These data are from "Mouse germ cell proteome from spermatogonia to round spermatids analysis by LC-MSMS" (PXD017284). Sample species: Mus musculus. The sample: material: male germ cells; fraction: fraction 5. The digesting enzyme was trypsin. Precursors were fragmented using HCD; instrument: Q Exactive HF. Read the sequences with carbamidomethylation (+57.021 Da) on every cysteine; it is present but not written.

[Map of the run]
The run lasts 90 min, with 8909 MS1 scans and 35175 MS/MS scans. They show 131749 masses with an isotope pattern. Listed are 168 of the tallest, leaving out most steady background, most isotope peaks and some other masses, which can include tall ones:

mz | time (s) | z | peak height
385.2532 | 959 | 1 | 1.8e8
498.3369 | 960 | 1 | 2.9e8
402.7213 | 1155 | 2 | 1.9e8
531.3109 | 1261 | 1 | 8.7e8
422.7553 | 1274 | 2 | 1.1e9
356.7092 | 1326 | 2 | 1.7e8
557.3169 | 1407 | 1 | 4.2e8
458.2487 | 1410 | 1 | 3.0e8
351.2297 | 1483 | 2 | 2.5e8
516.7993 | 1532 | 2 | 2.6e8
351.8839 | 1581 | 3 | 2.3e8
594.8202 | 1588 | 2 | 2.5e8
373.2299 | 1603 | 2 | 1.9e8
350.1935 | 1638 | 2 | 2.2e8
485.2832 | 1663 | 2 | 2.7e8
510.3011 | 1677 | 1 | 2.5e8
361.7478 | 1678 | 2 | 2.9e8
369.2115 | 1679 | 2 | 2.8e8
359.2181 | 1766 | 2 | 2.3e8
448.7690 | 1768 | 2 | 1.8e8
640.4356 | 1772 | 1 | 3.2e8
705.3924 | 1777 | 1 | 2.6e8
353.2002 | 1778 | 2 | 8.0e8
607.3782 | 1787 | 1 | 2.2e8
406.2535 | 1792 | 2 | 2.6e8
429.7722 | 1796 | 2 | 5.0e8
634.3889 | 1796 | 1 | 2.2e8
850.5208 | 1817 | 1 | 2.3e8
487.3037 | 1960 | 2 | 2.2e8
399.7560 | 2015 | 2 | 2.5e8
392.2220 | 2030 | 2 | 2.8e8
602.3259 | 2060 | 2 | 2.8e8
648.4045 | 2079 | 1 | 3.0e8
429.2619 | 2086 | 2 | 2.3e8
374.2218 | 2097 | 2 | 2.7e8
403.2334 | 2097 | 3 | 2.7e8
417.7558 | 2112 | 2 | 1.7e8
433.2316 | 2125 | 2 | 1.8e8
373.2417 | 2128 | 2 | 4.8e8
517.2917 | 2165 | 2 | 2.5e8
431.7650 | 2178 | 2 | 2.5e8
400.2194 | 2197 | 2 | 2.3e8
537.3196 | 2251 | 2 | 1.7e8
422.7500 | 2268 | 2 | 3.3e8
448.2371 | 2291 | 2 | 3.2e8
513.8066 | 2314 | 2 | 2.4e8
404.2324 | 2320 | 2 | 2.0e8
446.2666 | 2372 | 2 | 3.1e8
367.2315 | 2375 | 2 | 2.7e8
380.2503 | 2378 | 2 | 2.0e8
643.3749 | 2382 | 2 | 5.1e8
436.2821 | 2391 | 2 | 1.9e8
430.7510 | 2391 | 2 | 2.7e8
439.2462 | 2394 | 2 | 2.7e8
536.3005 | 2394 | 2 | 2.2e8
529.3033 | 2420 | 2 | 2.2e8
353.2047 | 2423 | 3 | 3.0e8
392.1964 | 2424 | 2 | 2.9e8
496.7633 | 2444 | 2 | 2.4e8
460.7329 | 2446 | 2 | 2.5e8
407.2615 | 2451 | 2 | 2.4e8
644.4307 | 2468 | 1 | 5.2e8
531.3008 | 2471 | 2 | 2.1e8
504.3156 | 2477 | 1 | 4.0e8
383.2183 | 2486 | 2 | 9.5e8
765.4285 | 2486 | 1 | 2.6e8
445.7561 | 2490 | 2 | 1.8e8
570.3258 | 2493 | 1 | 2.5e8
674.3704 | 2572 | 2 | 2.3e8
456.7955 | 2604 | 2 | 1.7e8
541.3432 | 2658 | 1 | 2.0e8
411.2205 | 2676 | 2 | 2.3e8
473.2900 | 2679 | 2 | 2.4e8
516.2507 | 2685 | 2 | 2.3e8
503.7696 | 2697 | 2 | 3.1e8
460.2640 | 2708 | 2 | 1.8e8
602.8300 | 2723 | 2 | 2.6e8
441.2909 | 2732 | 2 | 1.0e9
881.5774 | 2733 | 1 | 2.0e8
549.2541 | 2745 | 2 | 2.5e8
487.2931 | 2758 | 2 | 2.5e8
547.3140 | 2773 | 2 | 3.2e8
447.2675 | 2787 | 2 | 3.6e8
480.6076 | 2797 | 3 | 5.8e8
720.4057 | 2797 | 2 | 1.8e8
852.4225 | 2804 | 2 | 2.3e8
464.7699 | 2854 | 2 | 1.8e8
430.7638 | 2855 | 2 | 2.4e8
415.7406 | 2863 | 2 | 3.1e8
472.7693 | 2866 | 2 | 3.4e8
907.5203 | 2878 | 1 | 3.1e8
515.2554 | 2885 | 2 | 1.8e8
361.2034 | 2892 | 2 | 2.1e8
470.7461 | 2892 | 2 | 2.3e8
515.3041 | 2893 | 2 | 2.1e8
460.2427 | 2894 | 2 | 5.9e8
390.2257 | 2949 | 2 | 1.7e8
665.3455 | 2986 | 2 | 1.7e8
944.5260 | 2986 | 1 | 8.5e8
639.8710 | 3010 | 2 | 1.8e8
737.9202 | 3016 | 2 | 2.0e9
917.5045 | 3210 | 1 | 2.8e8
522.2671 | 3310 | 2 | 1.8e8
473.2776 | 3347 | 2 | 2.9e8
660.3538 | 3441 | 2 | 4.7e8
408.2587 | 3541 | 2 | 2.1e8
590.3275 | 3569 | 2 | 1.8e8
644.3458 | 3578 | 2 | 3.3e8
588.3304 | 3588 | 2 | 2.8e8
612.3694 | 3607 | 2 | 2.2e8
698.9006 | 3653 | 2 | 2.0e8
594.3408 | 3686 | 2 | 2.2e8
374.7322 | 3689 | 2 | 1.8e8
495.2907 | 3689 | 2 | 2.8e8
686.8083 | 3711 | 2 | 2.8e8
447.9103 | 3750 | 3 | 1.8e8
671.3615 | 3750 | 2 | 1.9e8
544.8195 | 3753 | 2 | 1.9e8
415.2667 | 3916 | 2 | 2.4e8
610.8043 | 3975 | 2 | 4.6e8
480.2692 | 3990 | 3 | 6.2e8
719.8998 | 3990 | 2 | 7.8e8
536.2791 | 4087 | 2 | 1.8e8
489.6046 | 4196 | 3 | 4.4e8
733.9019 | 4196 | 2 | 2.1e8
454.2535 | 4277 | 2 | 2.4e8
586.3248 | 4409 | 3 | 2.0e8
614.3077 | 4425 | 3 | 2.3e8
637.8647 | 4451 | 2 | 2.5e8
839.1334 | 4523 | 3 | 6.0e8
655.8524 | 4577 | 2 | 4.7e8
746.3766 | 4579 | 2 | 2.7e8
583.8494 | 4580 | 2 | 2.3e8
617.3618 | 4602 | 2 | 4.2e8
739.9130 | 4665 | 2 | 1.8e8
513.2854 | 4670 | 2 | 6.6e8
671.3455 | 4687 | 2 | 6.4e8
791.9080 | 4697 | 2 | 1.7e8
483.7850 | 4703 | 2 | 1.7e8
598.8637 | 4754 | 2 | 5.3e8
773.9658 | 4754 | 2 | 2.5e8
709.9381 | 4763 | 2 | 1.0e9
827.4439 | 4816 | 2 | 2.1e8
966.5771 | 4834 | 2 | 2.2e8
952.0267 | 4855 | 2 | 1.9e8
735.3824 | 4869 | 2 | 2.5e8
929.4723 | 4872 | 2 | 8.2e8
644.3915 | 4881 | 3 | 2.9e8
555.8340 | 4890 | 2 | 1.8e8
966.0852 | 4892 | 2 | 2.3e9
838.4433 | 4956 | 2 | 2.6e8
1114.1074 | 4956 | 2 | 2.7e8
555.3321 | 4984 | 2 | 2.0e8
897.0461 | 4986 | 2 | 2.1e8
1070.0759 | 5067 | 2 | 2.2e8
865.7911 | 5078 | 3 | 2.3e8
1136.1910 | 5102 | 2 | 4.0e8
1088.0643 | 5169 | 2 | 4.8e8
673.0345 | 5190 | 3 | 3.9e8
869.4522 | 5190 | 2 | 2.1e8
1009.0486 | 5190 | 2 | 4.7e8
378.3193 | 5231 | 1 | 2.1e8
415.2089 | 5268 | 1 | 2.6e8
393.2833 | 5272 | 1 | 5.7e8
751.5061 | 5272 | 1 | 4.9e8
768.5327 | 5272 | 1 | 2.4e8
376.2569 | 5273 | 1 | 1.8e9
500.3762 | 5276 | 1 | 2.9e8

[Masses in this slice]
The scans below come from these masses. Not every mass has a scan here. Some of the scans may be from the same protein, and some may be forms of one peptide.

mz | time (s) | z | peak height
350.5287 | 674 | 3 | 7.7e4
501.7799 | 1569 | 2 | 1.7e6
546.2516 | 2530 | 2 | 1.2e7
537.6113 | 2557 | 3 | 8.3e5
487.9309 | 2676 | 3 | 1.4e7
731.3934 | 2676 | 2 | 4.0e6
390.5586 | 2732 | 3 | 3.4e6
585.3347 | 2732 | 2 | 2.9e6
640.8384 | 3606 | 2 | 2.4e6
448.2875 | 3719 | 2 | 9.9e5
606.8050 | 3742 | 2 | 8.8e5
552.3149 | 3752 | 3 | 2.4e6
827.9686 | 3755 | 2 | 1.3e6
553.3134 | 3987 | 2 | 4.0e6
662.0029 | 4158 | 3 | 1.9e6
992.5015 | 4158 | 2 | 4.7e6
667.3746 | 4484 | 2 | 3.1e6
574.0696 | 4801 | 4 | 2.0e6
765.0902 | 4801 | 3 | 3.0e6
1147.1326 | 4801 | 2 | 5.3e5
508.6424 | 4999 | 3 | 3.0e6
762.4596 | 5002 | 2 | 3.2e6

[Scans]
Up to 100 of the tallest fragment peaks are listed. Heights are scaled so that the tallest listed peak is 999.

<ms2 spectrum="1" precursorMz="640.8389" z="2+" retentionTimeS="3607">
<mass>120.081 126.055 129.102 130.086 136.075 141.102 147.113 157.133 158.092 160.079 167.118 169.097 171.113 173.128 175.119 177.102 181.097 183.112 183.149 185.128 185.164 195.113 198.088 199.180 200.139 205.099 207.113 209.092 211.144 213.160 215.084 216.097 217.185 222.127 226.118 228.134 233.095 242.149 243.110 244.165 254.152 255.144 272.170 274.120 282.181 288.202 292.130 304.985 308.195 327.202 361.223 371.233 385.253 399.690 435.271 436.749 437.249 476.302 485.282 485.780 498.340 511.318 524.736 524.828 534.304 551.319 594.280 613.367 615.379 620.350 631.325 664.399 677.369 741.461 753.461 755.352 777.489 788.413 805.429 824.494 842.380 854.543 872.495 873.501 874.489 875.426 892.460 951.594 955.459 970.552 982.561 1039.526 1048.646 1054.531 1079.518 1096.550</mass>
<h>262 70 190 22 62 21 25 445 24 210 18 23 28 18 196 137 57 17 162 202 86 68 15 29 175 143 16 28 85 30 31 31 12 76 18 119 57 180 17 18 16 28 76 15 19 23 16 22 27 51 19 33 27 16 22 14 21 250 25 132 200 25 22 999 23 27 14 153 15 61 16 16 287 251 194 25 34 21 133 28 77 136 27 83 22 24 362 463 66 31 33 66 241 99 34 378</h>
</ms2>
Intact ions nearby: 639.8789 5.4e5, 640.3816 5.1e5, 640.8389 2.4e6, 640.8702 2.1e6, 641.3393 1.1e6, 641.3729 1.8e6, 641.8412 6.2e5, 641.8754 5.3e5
Putative peptide: AIGFSQGGQFLR, probability 0.99
Labelled peaks:
m/z 157.133: a(2)
m/z 1096.550: y(10)
m/z 892.460: y(8)
m/z 677.369: y(6)
m/z 120.081: imm. F
m/z 185.128: b(2)
m/z 175.119: y(1)
m/z 242.149: b(3)
m/z 805.429: y(7)
m/z 1039.526: y(9)
m/z 620.350: y(5)
m/z 1079.518: y(10)-NH3
m/z 875.426: y(8)-NH3
m/z 158.092: y(1)-NH3
m/z 288.202: y(2)
m/z 435.271: y(3)
m/z 167.118: b(2)-H2O
m/z 243.110: int(QGG)
m/z 292.130: int(GFS)
m/z 274.120: int(GFS-H2O)

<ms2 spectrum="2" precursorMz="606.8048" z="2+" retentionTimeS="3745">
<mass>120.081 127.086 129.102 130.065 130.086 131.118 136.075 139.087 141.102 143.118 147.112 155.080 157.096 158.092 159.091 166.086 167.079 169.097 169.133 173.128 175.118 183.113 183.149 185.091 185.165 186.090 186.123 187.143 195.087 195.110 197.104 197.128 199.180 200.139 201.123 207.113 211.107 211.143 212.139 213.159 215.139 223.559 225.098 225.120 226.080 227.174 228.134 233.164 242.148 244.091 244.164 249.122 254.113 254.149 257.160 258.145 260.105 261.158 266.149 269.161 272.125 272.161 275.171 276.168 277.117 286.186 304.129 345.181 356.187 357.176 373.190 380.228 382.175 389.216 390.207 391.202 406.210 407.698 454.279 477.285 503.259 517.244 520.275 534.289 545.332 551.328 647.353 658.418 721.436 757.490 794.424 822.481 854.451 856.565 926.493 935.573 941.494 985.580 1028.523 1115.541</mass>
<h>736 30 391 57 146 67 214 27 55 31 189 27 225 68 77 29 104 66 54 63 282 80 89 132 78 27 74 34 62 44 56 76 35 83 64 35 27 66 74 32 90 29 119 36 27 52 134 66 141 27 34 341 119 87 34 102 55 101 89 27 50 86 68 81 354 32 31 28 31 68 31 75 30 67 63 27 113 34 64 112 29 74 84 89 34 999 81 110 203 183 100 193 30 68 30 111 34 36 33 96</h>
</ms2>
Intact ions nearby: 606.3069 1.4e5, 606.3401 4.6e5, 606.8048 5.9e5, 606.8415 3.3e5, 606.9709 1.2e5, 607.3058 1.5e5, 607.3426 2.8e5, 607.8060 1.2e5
Putative peptide: PSSFFLQMQK, probability 0.99
Labelled peaks:
m/z 120.081: imm. F
m/z 129.102: y(1)-H2O
m/z 157.096: a(2)
m/z 147.112: y(1)
m/z 130.086: y(1)-NH3
m/z 185.091: b(2)
m/z 254.113: b(3)-H2O
m/z 406.210: y(3)
m/z 167.079: b(2)-H2O
m/z 258.145: y(2)-NH3
m/z 794.424: y(6)
m/z 1115.541: y(9)
m/z 647.353: y(5)
m/z 517.244: y(4)-NH3
m/z 275.171: y(2)
m/z 389.216: int(FLQ)
m/z 272.125: b(3)
m/z 257.160: y(2)-H2O
m/z 941.494: y(7)
m/z 1028.523: y(8)
m/z 373.190: int(LQM)
m/z 382.175: int(SFF)

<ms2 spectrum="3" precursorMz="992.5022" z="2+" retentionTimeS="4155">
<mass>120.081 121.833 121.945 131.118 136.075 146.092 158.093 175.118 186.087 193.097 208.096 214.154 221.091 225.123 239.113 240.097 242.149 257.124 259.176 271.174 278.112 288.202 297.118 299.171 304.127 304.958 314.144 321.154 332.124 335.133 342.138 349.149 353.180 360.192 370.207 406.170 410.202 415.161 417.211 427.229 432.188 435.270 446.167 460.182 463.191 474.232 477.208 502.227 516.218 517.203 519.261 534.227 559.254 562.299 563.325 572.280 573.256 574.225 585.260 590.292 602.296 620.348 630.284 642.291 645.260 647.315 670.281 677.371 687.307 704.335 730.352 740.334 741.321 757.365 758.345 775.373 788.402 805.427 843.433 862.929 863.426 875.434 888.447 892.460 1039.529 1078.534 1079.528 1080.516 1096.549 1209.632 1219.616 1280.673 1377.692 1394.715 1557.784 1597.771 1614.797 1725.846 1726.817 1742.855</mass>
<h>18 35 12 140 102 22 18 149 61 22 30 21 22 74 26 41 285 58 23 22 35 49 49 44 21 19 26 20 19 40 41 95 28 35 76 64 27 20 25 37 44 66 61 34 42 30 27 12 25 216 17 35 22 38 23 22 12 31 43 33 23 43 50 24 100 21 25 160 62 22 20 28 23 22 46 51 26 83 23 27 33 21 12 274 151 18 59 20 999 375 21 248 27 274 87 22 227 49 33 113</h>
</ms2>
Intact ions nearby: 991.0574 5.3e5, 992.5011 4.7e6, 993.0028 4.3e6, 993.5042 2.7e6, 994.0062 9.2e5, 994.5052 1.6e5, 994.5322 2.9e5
Against scan 1, the neutral mass is about 703.33 Da heavier. Recurring here: scan 1's y(2), y(3), y(5), y(6), y(7), y(8), y(9) and y(10). Moved by the same mass: that scan's b(2) to 888.447 (b(8) here).
Putative peptide: LQQGYNAIGFSQGGQFLR, probability 0.99
Labelled peaks:
m/z 1096.549: y(10)
m/z 1209.632: y(11)
m/z 242.149: b(2)
m/z 892.460: y(8)
m/z 1394.715: y(13)
m/z 1280.673: y(12)
m/z 1614.797: y(15)
m/z 677.371: y(6)
m/z 1039.529: y(9)
m/z 175.118: y(1)
m/z 1742.855: y(16)
m/z 136.075: imm. Y
m/z 349.149: int(QGY)
m/z 1557.784: y(14)
m/z 805.427: y(7)
m/z 370.207: b(3)
m/z 225.123: b(2)-NH3
m/z 435.270: y(3)
m/z 406.170: int(GYNA)
m/z 687.307: b(6)-NH3
m/z 186.087: int(QG)
m/z 1079.528: y(10)-NH3
m/z 257.124: int(QQ)
m/z 775.373: b(7)
m/z 288.202: y(2)
m/z 758.345: b(7)-NH3
m/z 299.171: int(NAI)
m/z 620.348: y(5)
m/z 463.191: int(QGYN)
m/z 335.133: int(GYN)
m/z 562.299: a(5)
m/z 427.229: b(4)
m/z 278.112: int(YN)
m/z 863.426: y(16)-NH3^2+
m/z 590.292: b(5)
m/z 353.180: b(3)-NH3
m/z 862.929: y(16)-H2O^2+
m/z 1377.692: y(13)-NH3
m/z 410.202: b(4)-NH3
m/z 477.208: int(QQGY)
m/z 314.144: int(QQG)
m/z 788.402: y(7)-NH3
m/z 563.325: y(4)
m/z 193.097: int(GY-CO)
m/z 572.280: b(5)-H2O
m/z 704.335: b(6)
m/z 271.174: y(2)-NH3
m/z 757.365: b(7)-H2O
m/z 1597.771: y(15)-NH3
m/z 221.091: int(GY)
m/z 875.434: y(8)-NH3
m/z 214.154: a(2)
m/z 158.093: y(1)-NH3
m/z 1078.534: y(10)-H2O
m/z 120.081: imm. F
m/z 888.447: b(8)

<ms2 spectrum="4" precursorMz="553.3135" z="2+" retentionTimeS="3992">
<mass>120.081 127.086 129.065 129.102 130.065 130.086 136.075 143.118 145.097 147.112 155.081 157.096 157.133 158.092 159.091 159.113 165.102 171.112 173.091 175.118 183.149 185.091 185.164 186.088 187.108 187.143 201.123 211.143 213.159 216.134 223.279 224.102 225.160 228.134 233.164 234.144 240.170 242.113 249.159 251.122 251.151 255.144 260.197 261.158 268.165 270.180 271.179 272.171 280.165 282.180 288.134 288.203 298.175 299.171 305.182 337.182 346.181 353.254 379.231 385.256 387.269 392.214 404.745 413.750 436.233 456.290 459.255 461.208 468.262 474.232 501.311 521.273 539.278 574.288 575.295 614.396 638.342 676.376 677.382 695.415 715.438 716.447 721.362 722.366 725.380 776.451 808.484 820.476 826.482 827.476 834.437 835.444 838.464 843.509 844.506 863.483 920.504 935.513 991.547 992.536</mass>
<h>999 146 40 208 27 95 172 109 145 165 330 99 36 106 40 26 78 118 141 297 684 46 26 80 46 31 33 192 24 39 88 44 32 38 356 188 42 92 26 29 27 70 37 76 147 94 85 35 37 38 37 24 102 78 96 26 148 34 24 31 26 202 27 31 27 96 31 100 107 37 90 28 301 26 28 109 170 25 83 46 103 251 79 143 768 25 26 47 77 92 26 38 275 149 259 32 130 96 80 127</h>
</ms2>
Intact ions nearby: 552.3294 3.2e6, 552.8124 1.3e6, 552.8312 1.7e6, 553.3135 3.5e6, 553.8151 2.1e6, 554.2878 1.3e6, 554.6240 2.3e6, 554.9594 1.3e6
Putative peptide: LGPLSVFSASK, probability 0.99
Labelled peaks:
m/z 120.081: imm. F
m/z 725.380: y(7)
m/z 539.278: y(5)
m/z 838.464: y(8)
m/z 129.102: y(1)-H2O
m/z 392.214: y(4)
m/z 234.144: y(2)
m/z 638.342: y(6)
m/z 147.112: y(1)
m/z 268.165: b(3)
m/z 992.536: y(10)
m/z 171.112: b(2)
m/z 143.118: a(2)
m/z 468.262: y(9)^2+
m/z 298.175: int(PLS)
m/z 935.513: y(9)
m/z 305.182: y(3)
m/z 130.086: y(1)-NH3
m/z 240.170: a(3)
m/z 216.134: y(2)-H2O
m/z 280.165: int(PLS-H2O)
m/z 459.255: y(9)-H2O^2+
m/z 521.273: y(5)-H2O

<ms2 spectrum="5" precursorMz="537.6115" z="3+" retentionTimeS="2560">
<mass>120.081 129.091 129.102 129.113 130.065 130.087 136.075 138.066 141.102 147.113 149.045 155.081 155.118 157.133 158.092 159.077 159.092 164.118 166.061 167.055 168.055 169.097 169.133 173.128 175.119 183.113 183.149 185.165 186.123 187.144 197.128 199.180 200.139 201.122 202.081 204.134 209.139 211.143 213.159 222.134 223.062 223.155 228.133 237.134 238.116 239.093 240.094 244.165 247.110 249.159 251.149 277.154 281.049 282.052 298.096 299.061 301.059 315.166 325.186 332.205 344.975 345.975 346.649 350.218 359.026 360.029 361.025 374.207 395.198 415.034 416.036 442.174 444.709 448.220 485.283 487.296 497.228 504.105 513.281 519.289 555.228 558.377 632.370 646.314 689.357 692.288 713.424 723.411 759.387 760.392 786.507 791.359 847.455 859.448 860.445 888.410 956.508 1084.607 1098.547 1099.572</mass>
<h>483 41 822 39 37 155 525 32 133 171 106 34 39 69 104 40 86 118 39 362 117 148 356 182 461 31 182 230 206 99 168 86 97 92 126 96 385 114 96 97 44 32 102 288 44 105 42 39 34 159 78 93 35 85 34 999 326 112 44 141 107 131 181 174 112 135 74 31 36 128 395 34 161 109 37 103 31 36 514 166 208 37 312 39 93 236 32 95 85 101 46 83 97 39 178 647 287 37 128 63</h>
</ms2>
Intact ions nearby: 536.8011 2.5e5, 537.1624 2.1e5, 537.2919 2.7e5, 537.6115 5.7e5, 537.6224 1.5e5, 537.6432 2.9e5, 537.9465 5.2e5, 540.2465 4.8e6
Putative peptide: HVIYPIPVHCYGR, probability 0.99
Labelled peaks:
m/z 888.410: y(7)
m/z 136.075: imm. Y
m/z 513.281: b(4)
m/z 175.119: y(1)
m/z 209.139: a(2)
m/z 237.134: b(2)
m/z 692.288: y(5)
m/z 555.228: y(4)
m/z 346.649: y(5)^2+
m/z 350.218: b(3)
m/z 444.709: y(7)^2+
m/z 332.205: b(3)-H2O
m/z 1098.547: y(9)
m/z 158.092: y(1)-NH3
m/z 723.411: b(6)
m/z 791.359: y(6)
m/z 129.113: imm. R
m/z 485.283: a(4)
m/z 395.198: y(3)
m/z 374.207: int(IYP)

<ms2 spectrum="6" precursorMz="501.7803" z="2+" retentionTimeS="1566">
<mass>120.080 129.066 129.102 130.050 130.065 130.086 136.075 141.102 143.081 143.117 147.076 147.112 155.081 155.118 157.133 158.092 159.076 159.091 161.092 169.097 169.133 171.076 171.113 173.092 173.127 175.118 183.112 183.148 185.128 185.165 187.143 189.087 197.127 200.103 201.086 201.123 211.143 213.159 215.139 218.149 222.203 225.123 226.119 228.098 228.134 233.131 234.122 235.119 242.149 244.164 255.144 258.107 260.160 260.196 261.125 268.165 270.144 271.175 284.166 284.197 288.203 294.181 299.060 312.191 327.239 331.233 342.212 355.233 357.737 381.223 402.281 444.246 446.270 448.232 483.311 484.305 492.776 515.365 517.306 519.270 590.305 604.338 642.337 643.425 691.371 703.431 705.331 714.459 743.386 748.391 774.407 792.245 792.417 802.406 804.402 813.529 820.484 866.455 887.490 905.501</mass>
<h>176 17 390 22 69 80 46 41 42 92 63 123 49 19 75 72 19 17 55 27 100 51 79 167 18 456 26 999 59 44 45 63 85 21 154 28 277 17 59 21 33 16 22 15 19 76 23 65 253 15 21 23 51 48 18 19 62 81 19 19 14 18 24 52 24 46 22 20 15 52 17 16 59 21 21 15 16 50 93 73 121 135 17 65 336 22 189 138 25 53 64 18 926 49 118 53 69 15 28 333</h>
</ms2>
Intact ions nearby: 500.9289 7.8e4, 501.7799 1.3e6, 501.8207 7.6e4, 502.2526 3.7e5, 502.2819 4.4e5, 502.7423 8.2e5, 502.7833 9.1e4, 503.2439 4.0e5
Putative peptide: PLTSSASAIR, probability 0.99
Labelled peaks:
m/z 183.148: a(2)
m/z 792.417: y(8)
m/z 175.118: y(1)
m/z 691.371: y(7)
m/z 905.501: y(9)
m/z 211.143: b(2)
m/z 604.338: y(6)
m/z 517.306: y(5)
m/z 197.127: int(LT-H2O)
m/z 271.175: y(2)-NH3
m/z 157.133: int(AI-CO)
m/z 158.092: y(1)-NH3
m/z 774.407: y(8)-H2O
m/z 189.087: int(TS)
m/z 215.139: int(LT)
m/z 446.270: y(4)
m/z 185.128: int(AI)
m/z 161.092: int(TS-CO)
m/z 312.191: b(3)
m/z 171.076: int(TS-H2O)
m/z 187.143: int(LT-CO)
m/z 887.490: y(9)-H2O
m/z 342.212: y(3)-NH3
m/z 284.197: a(3)
m/z 159.076: int(SA)
m/z 294.181: b(3)-H2O
m/z 444.246: y(9)-H2O^2+
m/z 492.776: prec-H2O^2+
m/z 288.203: y(2)

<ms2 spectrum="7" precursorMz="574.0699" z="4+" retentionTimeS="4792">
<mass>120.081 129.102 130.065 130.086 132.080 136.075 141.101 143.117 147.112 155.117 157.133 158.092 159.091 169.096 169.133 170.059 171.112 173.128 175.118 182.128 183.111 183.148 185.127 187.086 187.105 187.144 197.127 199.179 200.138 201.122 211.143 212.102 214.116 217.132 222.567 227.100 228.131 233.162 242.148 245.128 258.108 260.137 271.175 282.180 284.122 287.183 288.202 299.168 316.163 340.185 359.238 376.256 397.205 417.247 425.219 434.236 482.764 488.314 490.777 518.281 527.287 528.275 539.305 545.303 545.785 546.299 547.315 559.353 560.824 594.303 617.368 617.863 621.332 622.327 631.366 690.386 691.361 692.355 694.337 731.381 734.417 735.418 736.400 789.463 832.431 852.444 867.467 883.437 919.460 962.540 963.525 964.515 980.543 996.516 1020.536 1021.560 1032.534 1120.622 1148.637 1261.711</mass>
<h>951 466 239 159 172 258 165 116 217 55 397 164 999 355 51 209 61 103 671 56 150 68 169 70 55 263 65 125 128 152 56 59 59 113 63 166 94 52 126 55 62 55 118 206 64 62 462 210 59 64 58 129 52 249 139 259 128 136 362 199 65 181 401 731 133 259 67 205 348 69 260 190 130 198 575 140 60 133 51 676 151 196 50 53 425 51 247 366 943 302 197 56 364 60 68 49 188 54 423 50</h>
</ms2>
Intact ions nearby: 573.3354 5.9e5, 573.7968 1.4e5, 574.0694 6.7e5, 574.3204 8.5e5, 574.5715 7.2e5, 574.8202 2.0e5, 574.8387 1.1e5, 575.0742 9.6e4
Putative peptide: KGELRPADLPAIISTWQELR, probability 0.99
Labelled peaks:
m/z 159.091: imm. W
m/z 919.460: y(7)
m/z 545.303: y(4)
m/z 731.381: y(5)
m/z 175.118: y(1)
m/z 631.366: b(12)^2+
m/z 288.202: y(2)
m/z 832.431: y(6)
m/z 1148.637: b(11)
m/z 539.305: b(10)^2+
m/z 157.133: int(AI-CO)
m/z 980.543: b(9)
m/z 490.777: b(9)^2+
m/z 169.096: b(2)-NH3
m/z 962.540: b(9)-H2O
m/z 434.236: b(8)^2+
m/z 417.247: y(3)
m/z 867.467: b(8)
m/z 282.180: int(LPA)
m/z 963.525: b(9)-NH3
m/z 735.418: b(7)-NH3
m/z 1032.534: y(8)
m/z 528.275: y(4)-NH3
m/z 185.127: int(AI)
m/z 158.092: y(1)-NH3
m/z 201.122: int(IS)
m/z 183.111: int(IS-H2O)
m/z 271.175: y(2)-NH3
m/z 173.128: int(IS-CO)
m/z 183.148: int(LP-CO)
m/z 527.287: y(4)-H2O
m/z 284.122: int(PAD)
m/z 258.108: int(QE)
m/z 211.143: int(LP)
m/z 397.205: int(PADL)
m/z 1261.711: b(12)

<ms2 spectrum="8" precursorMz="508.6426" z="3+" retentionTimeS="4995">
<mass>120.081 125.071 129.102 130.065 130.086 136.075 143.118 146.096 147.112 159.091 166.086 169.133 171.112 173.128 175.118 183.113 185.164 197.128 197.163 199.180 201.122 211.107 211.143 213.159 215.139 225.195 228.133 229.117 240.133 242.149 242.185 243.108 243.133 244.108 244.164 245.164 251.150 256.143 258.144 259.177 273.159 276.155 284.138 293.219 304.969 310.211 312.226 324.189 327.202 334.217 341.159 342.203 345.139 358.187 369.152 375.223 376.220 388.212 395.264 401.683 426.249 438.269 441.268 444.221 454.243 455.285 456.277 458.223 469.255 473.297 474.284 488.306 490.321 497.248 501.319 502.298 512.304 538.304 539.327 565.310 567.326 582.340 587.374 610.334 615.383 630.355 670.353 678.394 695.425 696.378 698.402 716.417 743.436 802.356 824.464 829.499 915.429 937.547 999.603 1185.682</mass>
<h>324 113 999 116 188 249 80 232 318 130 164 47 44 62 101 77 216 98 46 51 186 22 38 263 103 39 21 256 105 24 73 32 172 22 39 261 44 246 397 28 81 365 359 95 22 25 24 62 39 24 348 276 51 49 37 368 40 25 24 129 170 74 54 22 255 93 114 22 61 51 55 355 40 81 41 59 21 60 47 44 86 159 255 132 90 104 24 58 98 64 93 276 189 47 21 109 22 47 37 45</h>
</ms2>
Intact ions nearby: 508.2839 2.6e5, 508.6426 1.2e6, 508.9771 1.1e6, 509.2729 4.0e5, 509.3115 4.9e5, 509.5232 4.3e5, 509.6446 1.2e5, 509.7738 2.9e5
Putative peptide: LKPWGLLEVLVEK, probability 0.99
Labelled peaks:
m/z 129.102: y(1)-H2O
m/z 258.144: y(2)-H2O
m/z 375.223: y(3)
m/z 276.155: y(2)
m/z 488.306: y(4)
m/z 341.159: int(PWG)
m/z 147.112: y(1)
m/z 342.203: int(LEV)
m/z 716.417: y(6)
m/z 454.243: int(PWGL)
m/z 587.374: y(5)
m/z 130.086: y(1)-NH3
m/z 582.340: b(5)
m/z 159.091: imm. W
m/z 829.499: y(7)
m/z 695.425: b(6)
m/z 698.402: y(6)-H2O
m/z 455.285: int(LLEV)
m/z 567.326: int(PWGLL)
m/z 242.185: b(2)
m/z 324.189: int(LEV-H2O)
m/z 469.255: int(KPWG)
m/z 678.394: b(6)-NH3
m/z 441.268: int(EVLV)
m/z 937.547: b(8)
m/z 1185.682: y(10)
m/z 565.310: b(5)-NH3
m/z 999.603: y(9)
m/z 312.226: int(VLV)

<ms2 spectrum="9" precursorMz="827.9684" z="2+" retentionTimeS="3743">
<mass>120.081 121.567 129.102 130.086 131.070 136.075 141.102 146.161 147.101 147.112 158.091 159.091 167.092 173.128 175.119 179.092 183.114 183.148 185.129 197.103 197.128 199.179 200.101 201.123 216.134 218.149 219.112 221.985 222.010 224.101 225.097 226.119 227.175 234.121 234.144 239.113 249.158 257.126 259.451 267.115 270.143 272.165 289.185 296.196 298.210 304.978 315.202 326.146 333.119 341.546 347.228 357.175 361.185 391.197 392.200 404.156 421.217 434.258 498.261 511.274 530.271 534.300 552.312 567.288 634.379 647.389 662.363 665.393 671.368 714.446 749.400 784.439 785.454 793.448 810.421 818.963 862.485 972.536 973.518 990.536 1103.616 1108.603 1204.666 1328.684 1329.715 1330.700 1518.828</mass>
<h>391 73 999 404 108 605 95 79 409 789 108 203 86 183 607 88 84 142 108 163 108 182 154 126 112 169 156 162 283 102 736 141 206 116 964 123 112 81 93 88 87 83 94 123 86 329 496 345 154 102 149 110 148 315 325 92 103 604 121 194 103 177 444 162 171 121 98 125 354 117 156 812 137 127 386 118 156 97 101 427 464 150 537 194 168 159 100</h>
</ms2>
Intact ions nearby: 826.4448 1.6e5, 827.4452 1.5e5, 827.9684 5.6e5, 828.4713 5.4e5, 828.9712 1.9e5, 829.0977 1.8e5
Putative peptide: LLSHTIQLDSLSLSK, probability 0.99
Labelled peaks:
m/z 129.102: y(1)-H2O
m/z 234.144: y(2)
m/z 147.112: y(1)
m/z 434.258: y(4)
m/z 1204.666: y(11)
m/z 1103.616: y(10)
m/z 552.312: b(5)
m/z 990.536: y(9)
m/z 130.086: y(1)-NH3
m/z 671.368: y(12)^2+
m/z 326.146: int(SHT)
m/z 227.175: b(2)
m/z 199.179: a(2)
m/z 534.300: b(5)-H2O
m/z 634.379: y(6)
m/z 749.400: y(7)
m/z 862.485: y(8)
m/z 1108.603: b(10)
m/z 347.228: y(3)
m/z 793.448: b(7)
m/z 665.393: b(6)
m/z 296.196: b(3)-H2O
m/z 647.389: b(6)-H2O
m/z 818.963: prec-H2O^2+
m/z 216.134: y(2)-H2O
m/z 357.175: int(QLD)
m/z 973.518: y(9)-NH3
m/z 662.363: y(12)-H2O^2+
m/z 972.536: y(9)-H2O

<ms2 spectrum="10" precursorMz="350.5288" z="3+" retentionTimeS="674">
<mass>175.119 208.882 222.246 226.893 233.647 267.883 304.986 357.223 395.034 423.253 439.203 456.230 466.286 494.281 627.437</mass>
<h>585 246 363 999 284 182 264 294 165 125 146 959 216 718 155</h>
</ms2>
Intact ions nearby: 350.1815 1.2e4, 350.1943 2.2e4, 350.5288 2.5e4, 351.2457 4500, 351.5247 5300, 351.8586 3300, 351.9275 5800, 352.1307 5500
Putative peptide: RLSHVSGHR at M+1, probability 0.98
Labelled peaks:
m/z 456.230: y(4)
m/z 494.281: b(4)
m/z 175.119: y(1)
m/z 357.223: b(3)
m/z 466.286: a(4)
m/z 439.203: y(4)-NH3

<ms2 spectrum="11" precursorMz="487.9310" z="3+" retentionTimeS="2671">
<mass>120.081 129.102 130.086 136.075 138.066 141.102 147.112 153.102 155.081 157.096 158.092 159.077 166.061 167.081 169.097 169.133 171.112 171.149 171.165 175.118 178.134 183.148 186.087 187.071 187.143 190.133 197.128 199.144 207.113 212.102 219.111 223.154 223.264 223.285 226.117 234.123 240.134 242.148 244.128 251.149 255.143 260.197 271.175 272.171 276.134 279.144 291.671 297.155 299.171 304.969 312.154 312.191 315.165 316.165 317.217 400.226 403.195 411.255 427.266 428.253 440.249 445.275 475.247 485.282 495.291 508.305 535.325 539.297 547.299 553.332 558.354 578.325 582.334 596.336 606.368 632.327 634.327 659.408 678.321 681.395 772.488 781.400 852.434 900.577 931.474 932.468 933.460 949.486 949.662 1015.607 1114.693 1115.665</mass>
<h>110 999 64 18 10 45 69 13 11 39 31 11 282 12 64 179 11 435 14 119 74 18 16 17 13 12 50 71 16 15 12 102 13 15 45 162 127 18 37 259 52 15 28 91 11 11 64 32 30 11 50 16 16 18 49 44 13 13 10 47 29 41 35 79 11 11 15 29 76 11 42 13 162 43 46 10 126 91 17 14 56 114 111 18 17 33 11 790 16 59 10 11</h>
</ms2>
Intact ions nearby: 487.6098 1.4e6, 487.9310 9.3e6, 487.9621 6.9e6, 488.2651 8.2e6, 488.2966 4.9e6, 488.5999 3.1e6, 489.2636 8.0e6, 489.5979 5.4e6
Putative peptide: VVGEKPAFSFQPR, probability 0.99
Labelled peaks:
m/z 949.486: y(8)
m/z 171.149: a(2)
m/z 634.327: y(5)
m/z 175.118: y(1)
m/z 781.400: y(6)
m/z 852.434: y(7)
m/z 120.081: imm. F
m/z 272.171: y(2)
m/z 547.299: y(4)
m/z 199.144: b(2)
m/z 255.143: y(2)-NH3
m/z 400.226: y(3)
m/z 475.247: y(8)^2+
m/z 932.468: y(8)-NH3
m/z 297.155: int(GEK-H2O)
m/z 158.092: y(1)-NH3
m/z 539.297: y(9)^2+
m/z 316.165: int(PAF)
m/z 931.474: y(8)-H2O
m/z 678.321: int(PAFSFQ)
m/z 315.165: int(GEK)
m/z 681.395: b(7)
m/z 403.195: int(PAFS)
m/z 495.291: b(5)-H2O
m/z 632.327: y(11)^2+
Probable co-eluting peptide: IHPVDKLTIQGLK/3 at m/z 487.96, with y(1) 147.112, b(2) 251.149, y(2) 260.197, y(3) 317.217, y(4) 445.275, y(6) 659.408, y(7) 772.488, y(9) 1015.607

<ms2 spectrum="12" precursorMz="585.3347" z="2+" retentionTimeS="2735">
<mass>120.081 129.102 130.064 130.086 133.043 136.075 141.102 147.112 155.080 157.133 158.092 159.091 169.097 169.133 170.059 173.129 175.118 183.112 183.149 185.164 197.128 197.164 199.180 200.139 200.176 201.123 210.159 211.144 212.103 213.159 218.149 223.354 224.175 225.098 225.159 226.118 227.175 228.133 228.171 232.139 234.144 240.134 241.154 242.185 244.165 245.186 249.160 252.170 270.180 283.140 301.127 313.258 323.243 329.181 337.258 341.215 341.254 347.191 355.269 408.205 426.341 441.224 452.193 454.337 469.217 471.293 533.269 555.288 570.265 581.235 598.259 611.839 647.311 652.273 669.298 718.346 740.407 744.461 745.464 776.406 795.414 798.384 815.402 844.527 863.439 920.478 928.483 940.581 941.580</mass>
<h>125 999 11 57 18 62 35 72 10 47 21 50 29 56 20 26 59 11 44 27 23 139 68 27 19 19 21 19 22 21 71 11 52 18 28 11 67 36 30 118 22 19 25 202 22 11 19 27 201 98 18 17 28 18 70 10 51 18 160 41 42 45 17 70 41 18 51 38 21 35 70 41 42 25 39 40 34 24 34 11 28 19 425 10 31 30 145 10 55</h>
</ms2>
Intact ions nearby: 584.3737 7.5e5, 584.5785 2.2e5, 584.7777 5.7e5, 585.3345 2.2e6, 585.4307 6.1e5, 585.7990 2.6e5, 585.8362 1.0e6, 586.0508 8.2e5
Putative peptide: LKLPANWEAK, probability 0.99
Labelled peaks:
m/z 129.102: y(1)-H2O
m/z 815.402: y(7)
m/z 242.185: b(2)
m/z 355.269: b(3)
m/z 928.483: y(8)
m/z 283.140: int(PAN)
m/z 147.112: y(1)
m/z 218.149: y(2)
m/z 337.258: b(3)-H2O
m/z 598.259: int(PANWE)
m/z 130.086: y(1)-NH3
m/z 224.175: b(2)-H2O
m/z 533.269: y(4)
m/z 159.091: imm. W
m/z 647.311: y(5)
m/z 408.205: y(7)^2+
m/z 469.217: int(PANW)
m/z 718.346: y(6)
m/z 669.298: int(PANWEA)
m/z 225.159: b(2)-NH3
m/z 200.139: y(2)-H2O
m/z 201.123: y(2)-NH3
m/z 347.191: y(3)
m/z 329.181: y(3)-H2O

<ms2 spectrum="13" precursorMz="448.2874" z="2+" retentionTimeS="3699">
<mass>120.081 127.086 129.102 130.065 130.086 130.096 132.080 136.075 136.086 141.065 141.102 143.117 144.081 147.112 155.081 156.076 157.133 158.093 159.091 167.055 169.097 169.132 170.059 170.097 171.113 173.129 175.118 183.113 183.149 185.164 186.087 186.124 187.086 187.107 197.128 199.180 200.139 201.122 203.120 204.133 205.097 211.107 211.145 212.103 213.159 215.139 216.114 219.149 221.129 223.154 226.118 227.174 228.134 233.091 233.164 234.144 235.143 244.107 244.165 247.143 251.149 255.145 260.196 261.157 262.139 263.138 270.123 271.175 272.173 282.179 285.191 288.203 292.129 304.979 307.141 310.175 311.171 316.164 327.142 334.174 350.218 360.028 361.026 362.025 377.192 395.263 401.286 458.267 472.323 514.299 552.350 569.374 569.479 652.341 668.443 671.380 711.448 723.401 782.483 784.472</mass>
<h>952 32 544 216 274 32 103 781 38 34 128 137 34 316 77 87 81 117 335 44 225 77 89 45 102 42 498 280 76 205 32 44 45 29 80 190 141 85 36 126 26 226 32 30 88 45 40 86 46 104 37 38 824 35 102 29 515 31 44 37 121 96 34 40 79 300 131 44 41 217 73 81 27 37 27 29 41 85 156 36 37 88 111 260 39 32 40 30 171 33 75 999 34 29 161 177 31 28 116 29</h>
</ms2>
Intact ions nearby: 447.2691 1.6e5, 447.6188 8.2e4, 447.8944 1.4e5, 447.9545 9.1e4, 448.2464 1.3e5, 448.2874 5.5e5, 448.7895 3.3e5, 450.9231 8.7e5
Putative peptide: LNVPAILR, probability 0.99
Labelled peaks:
m/z 569.374: y(5)
m/z 228.134: b(2)
m/z 175.118: y(1)
m/z 211.107: b(2)-NH3
m/z 282.179: int(PAI)
m/z 472.323: y(4)
m/z 668.443: y(6)
m/z 200.139: a(2)
m/z 158.093: y(1)-NH3
m/z 782.483: y(7)
m/z 288.203: y(2)
m/z 552.350: y(5)-NH3
m/z 285.191: y(5)^2+
m/z 271.175: y(2)-NH3
m/z 311.171: int(NVP)
m/z 401.286: y(3)
m/z 395.263: int(PAIL)
m/z 310.175: b(3)-NH3

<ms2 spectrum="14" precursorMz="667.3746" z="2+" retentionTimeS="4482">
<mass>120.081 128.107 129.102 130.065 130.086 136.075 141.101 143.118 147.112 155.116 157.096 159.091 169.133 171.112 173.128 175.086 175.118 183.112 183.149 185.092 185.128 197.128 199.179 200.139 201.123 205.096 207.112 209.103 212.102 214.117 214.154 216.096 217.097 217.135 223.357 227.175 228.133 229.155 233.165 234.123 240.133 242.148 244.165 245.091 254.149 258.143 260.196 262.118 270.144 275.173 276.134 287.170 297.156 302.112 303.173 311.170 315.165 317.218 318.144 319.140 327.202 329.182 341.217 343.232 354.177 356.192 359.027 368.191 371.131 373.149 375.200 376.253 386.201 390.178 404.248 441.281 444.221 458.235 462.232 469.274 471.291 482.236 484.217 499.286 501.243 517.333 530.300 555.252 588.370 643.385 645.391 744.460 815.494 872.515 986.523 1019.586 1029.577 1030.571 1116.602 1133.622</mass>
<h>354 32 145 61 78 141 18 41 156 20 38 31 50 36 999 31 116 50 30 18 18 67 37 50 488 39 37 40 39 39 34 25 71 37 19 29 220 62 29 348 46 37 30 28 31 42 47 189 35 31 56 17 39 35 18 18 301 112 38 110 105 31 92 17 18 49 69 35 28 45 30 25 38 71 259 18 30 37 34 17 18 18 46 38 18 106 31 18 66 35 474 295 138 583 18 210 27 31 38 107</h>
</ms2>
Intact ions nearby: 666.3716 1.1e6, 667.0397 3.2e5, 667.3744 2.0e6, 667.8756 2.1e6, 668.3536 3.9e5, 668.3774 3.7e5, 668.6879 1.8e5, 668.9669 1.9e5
Putative peptide: SLNFGAVGALSGIK, probability 0.99
Labelled peaks:
m/z 173.128: a(2)
m/z 872.515: y(10)
m/z 201.123: b(2)
m/z 645.391: y(7)
m/z 120.081: imm. F
m/z 234.123: int(NF-CO)
m/z 315.165: b(3)
m/z 744.460: y(8)
m/z 404.248: y(4)
m/z 228.133: int(LN)
m/z 1019.586: y(11)
m/z 262.118: int(NF)
m/z 147.112: y(1)
m/z 129.102: y(1)-H2O
m/z 815.494: y(9)
m/z 317.218: y(3)
m/z 319.140: int(NFG)
m/z 1133.622: y(12)
m/z 517.333: y(5)
m/z 341.217: int(VGAL)
m/z 130.086: y(1)-NH3
m/z 390.178: int(NFGA)
m/z 588.370: y(6)
m/z 276.134: int(FGA)
m/z 183.112: b(2)-H2O
m/z 200.139: int(LN-CO)
m/z 260.196: y(2)
m/z 240.133: int(LSG-H2O)
m/z 258.143: int(LSG)
m/z 143.118: int(AV-CO)
m/z 297.156: b(3)-H2O
m/z 205.096: int(FG)
m/z 157.096: int(VG)
m/z 1116.602: y(12)-NH3
m/z 242.148: int(GAL)
m/z 171.112: int(AV)
m/z 462.232: b(4)
m/z 329.182: int(GALS)
m/z 444.221: b(4)-H2O
m/z 375.200: int(LNF)
m/z 501.243: b(5)-H2O
m/z 185.128: int(AL)
m/z 287.170: a(3)

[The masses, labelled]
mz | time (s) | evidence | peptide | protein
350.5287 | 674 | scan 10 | RLSHVSGHR at M+1 | Sars2
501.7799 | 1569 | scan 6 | PLTSSASAIR | Phf14
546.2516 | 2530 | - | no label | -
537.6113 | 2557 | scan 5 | HVIYPIPVHCYGR | Pramel3b
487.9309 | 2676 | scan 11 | VVGEKPAFSFQPR | Sars2
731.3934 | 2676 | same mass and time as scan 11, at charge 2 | VVGEKPAFSFQPR | Sars2
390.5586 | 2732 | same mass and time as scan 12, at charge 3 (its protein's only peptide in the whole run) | LKLPANWEAK | Syf2 (rests on one peptide)
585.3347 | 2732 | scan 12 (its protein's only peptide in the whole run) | LKLPANWEAK | Syf2 (rests on one peptide)
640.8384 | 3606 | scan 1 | AIGFSQGGQFLR | Ppt1
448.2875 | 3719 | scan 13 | LNVPAILR | Phf14
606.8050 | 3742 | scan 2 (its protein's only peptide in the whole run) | PSSFFLQMQK | Cobll1 (rests on one peptide)
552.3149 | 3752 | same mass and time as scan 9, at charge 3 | LLSHTIQLDSLSLSK | Pramel3b
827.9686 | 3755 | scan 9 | LLSHTIQLDSLSLSK | Pramel3b
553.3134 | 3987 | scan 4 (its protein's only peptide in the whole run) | LGPLSVFSASK | Rhpn2 (rests on one peptide)
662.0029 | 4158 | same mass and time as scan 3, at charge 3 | LQQGYNAIGFSQGGQFLR | Ppt1
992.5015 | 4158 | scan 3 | LQQGYNAIGFSQGGQFLR | Ppt1
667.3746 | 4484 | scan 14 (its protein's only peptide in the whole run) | SLNFGAVGALSGIK | Tasp1 (rests on one peptide)
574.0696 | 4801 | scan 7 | KGELRPADLPAIISTWQELR | Sars2
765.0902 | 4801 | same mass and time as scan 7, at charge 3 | KGELRPADLPAIISTWQELR | Sars2
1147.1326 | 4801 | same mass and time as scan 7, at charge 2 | KGELRPADLPAIISTWQELR | Sars2
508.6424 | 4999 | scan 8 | LKPWGLLEVLVEK | Srpk1
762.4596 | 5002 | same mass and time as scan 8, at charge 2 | LKPWGLLEVLVEK | Srpk1

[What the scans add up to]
- Scans 1 and 3: 2 peptides of Palmitoyl-protein thioesterase 1 (Ppt1, O88531). These scans cover residues 105-122 of its 306 residues.
- Scans 5 and 9: 2 peptides of PRAME like 3B (Pramel3b, J3QP96). These scans cover residues 236-250 and 413-425 of its 463 residues.
- Scans 6 and 13: 2 peptides of PHD finger protein 14 (Phf14, Q9D4H9). These scans cover residues 561-570 and 687-694 of its 941 residues.
- Scans 7, 10 and 11: 3 peptides of Serine--tRNA ligase, mitochondrial (Sars2, Q9JJL8). These scans cover residues 78-97, 191-203 and 219-227 of its 518 residues.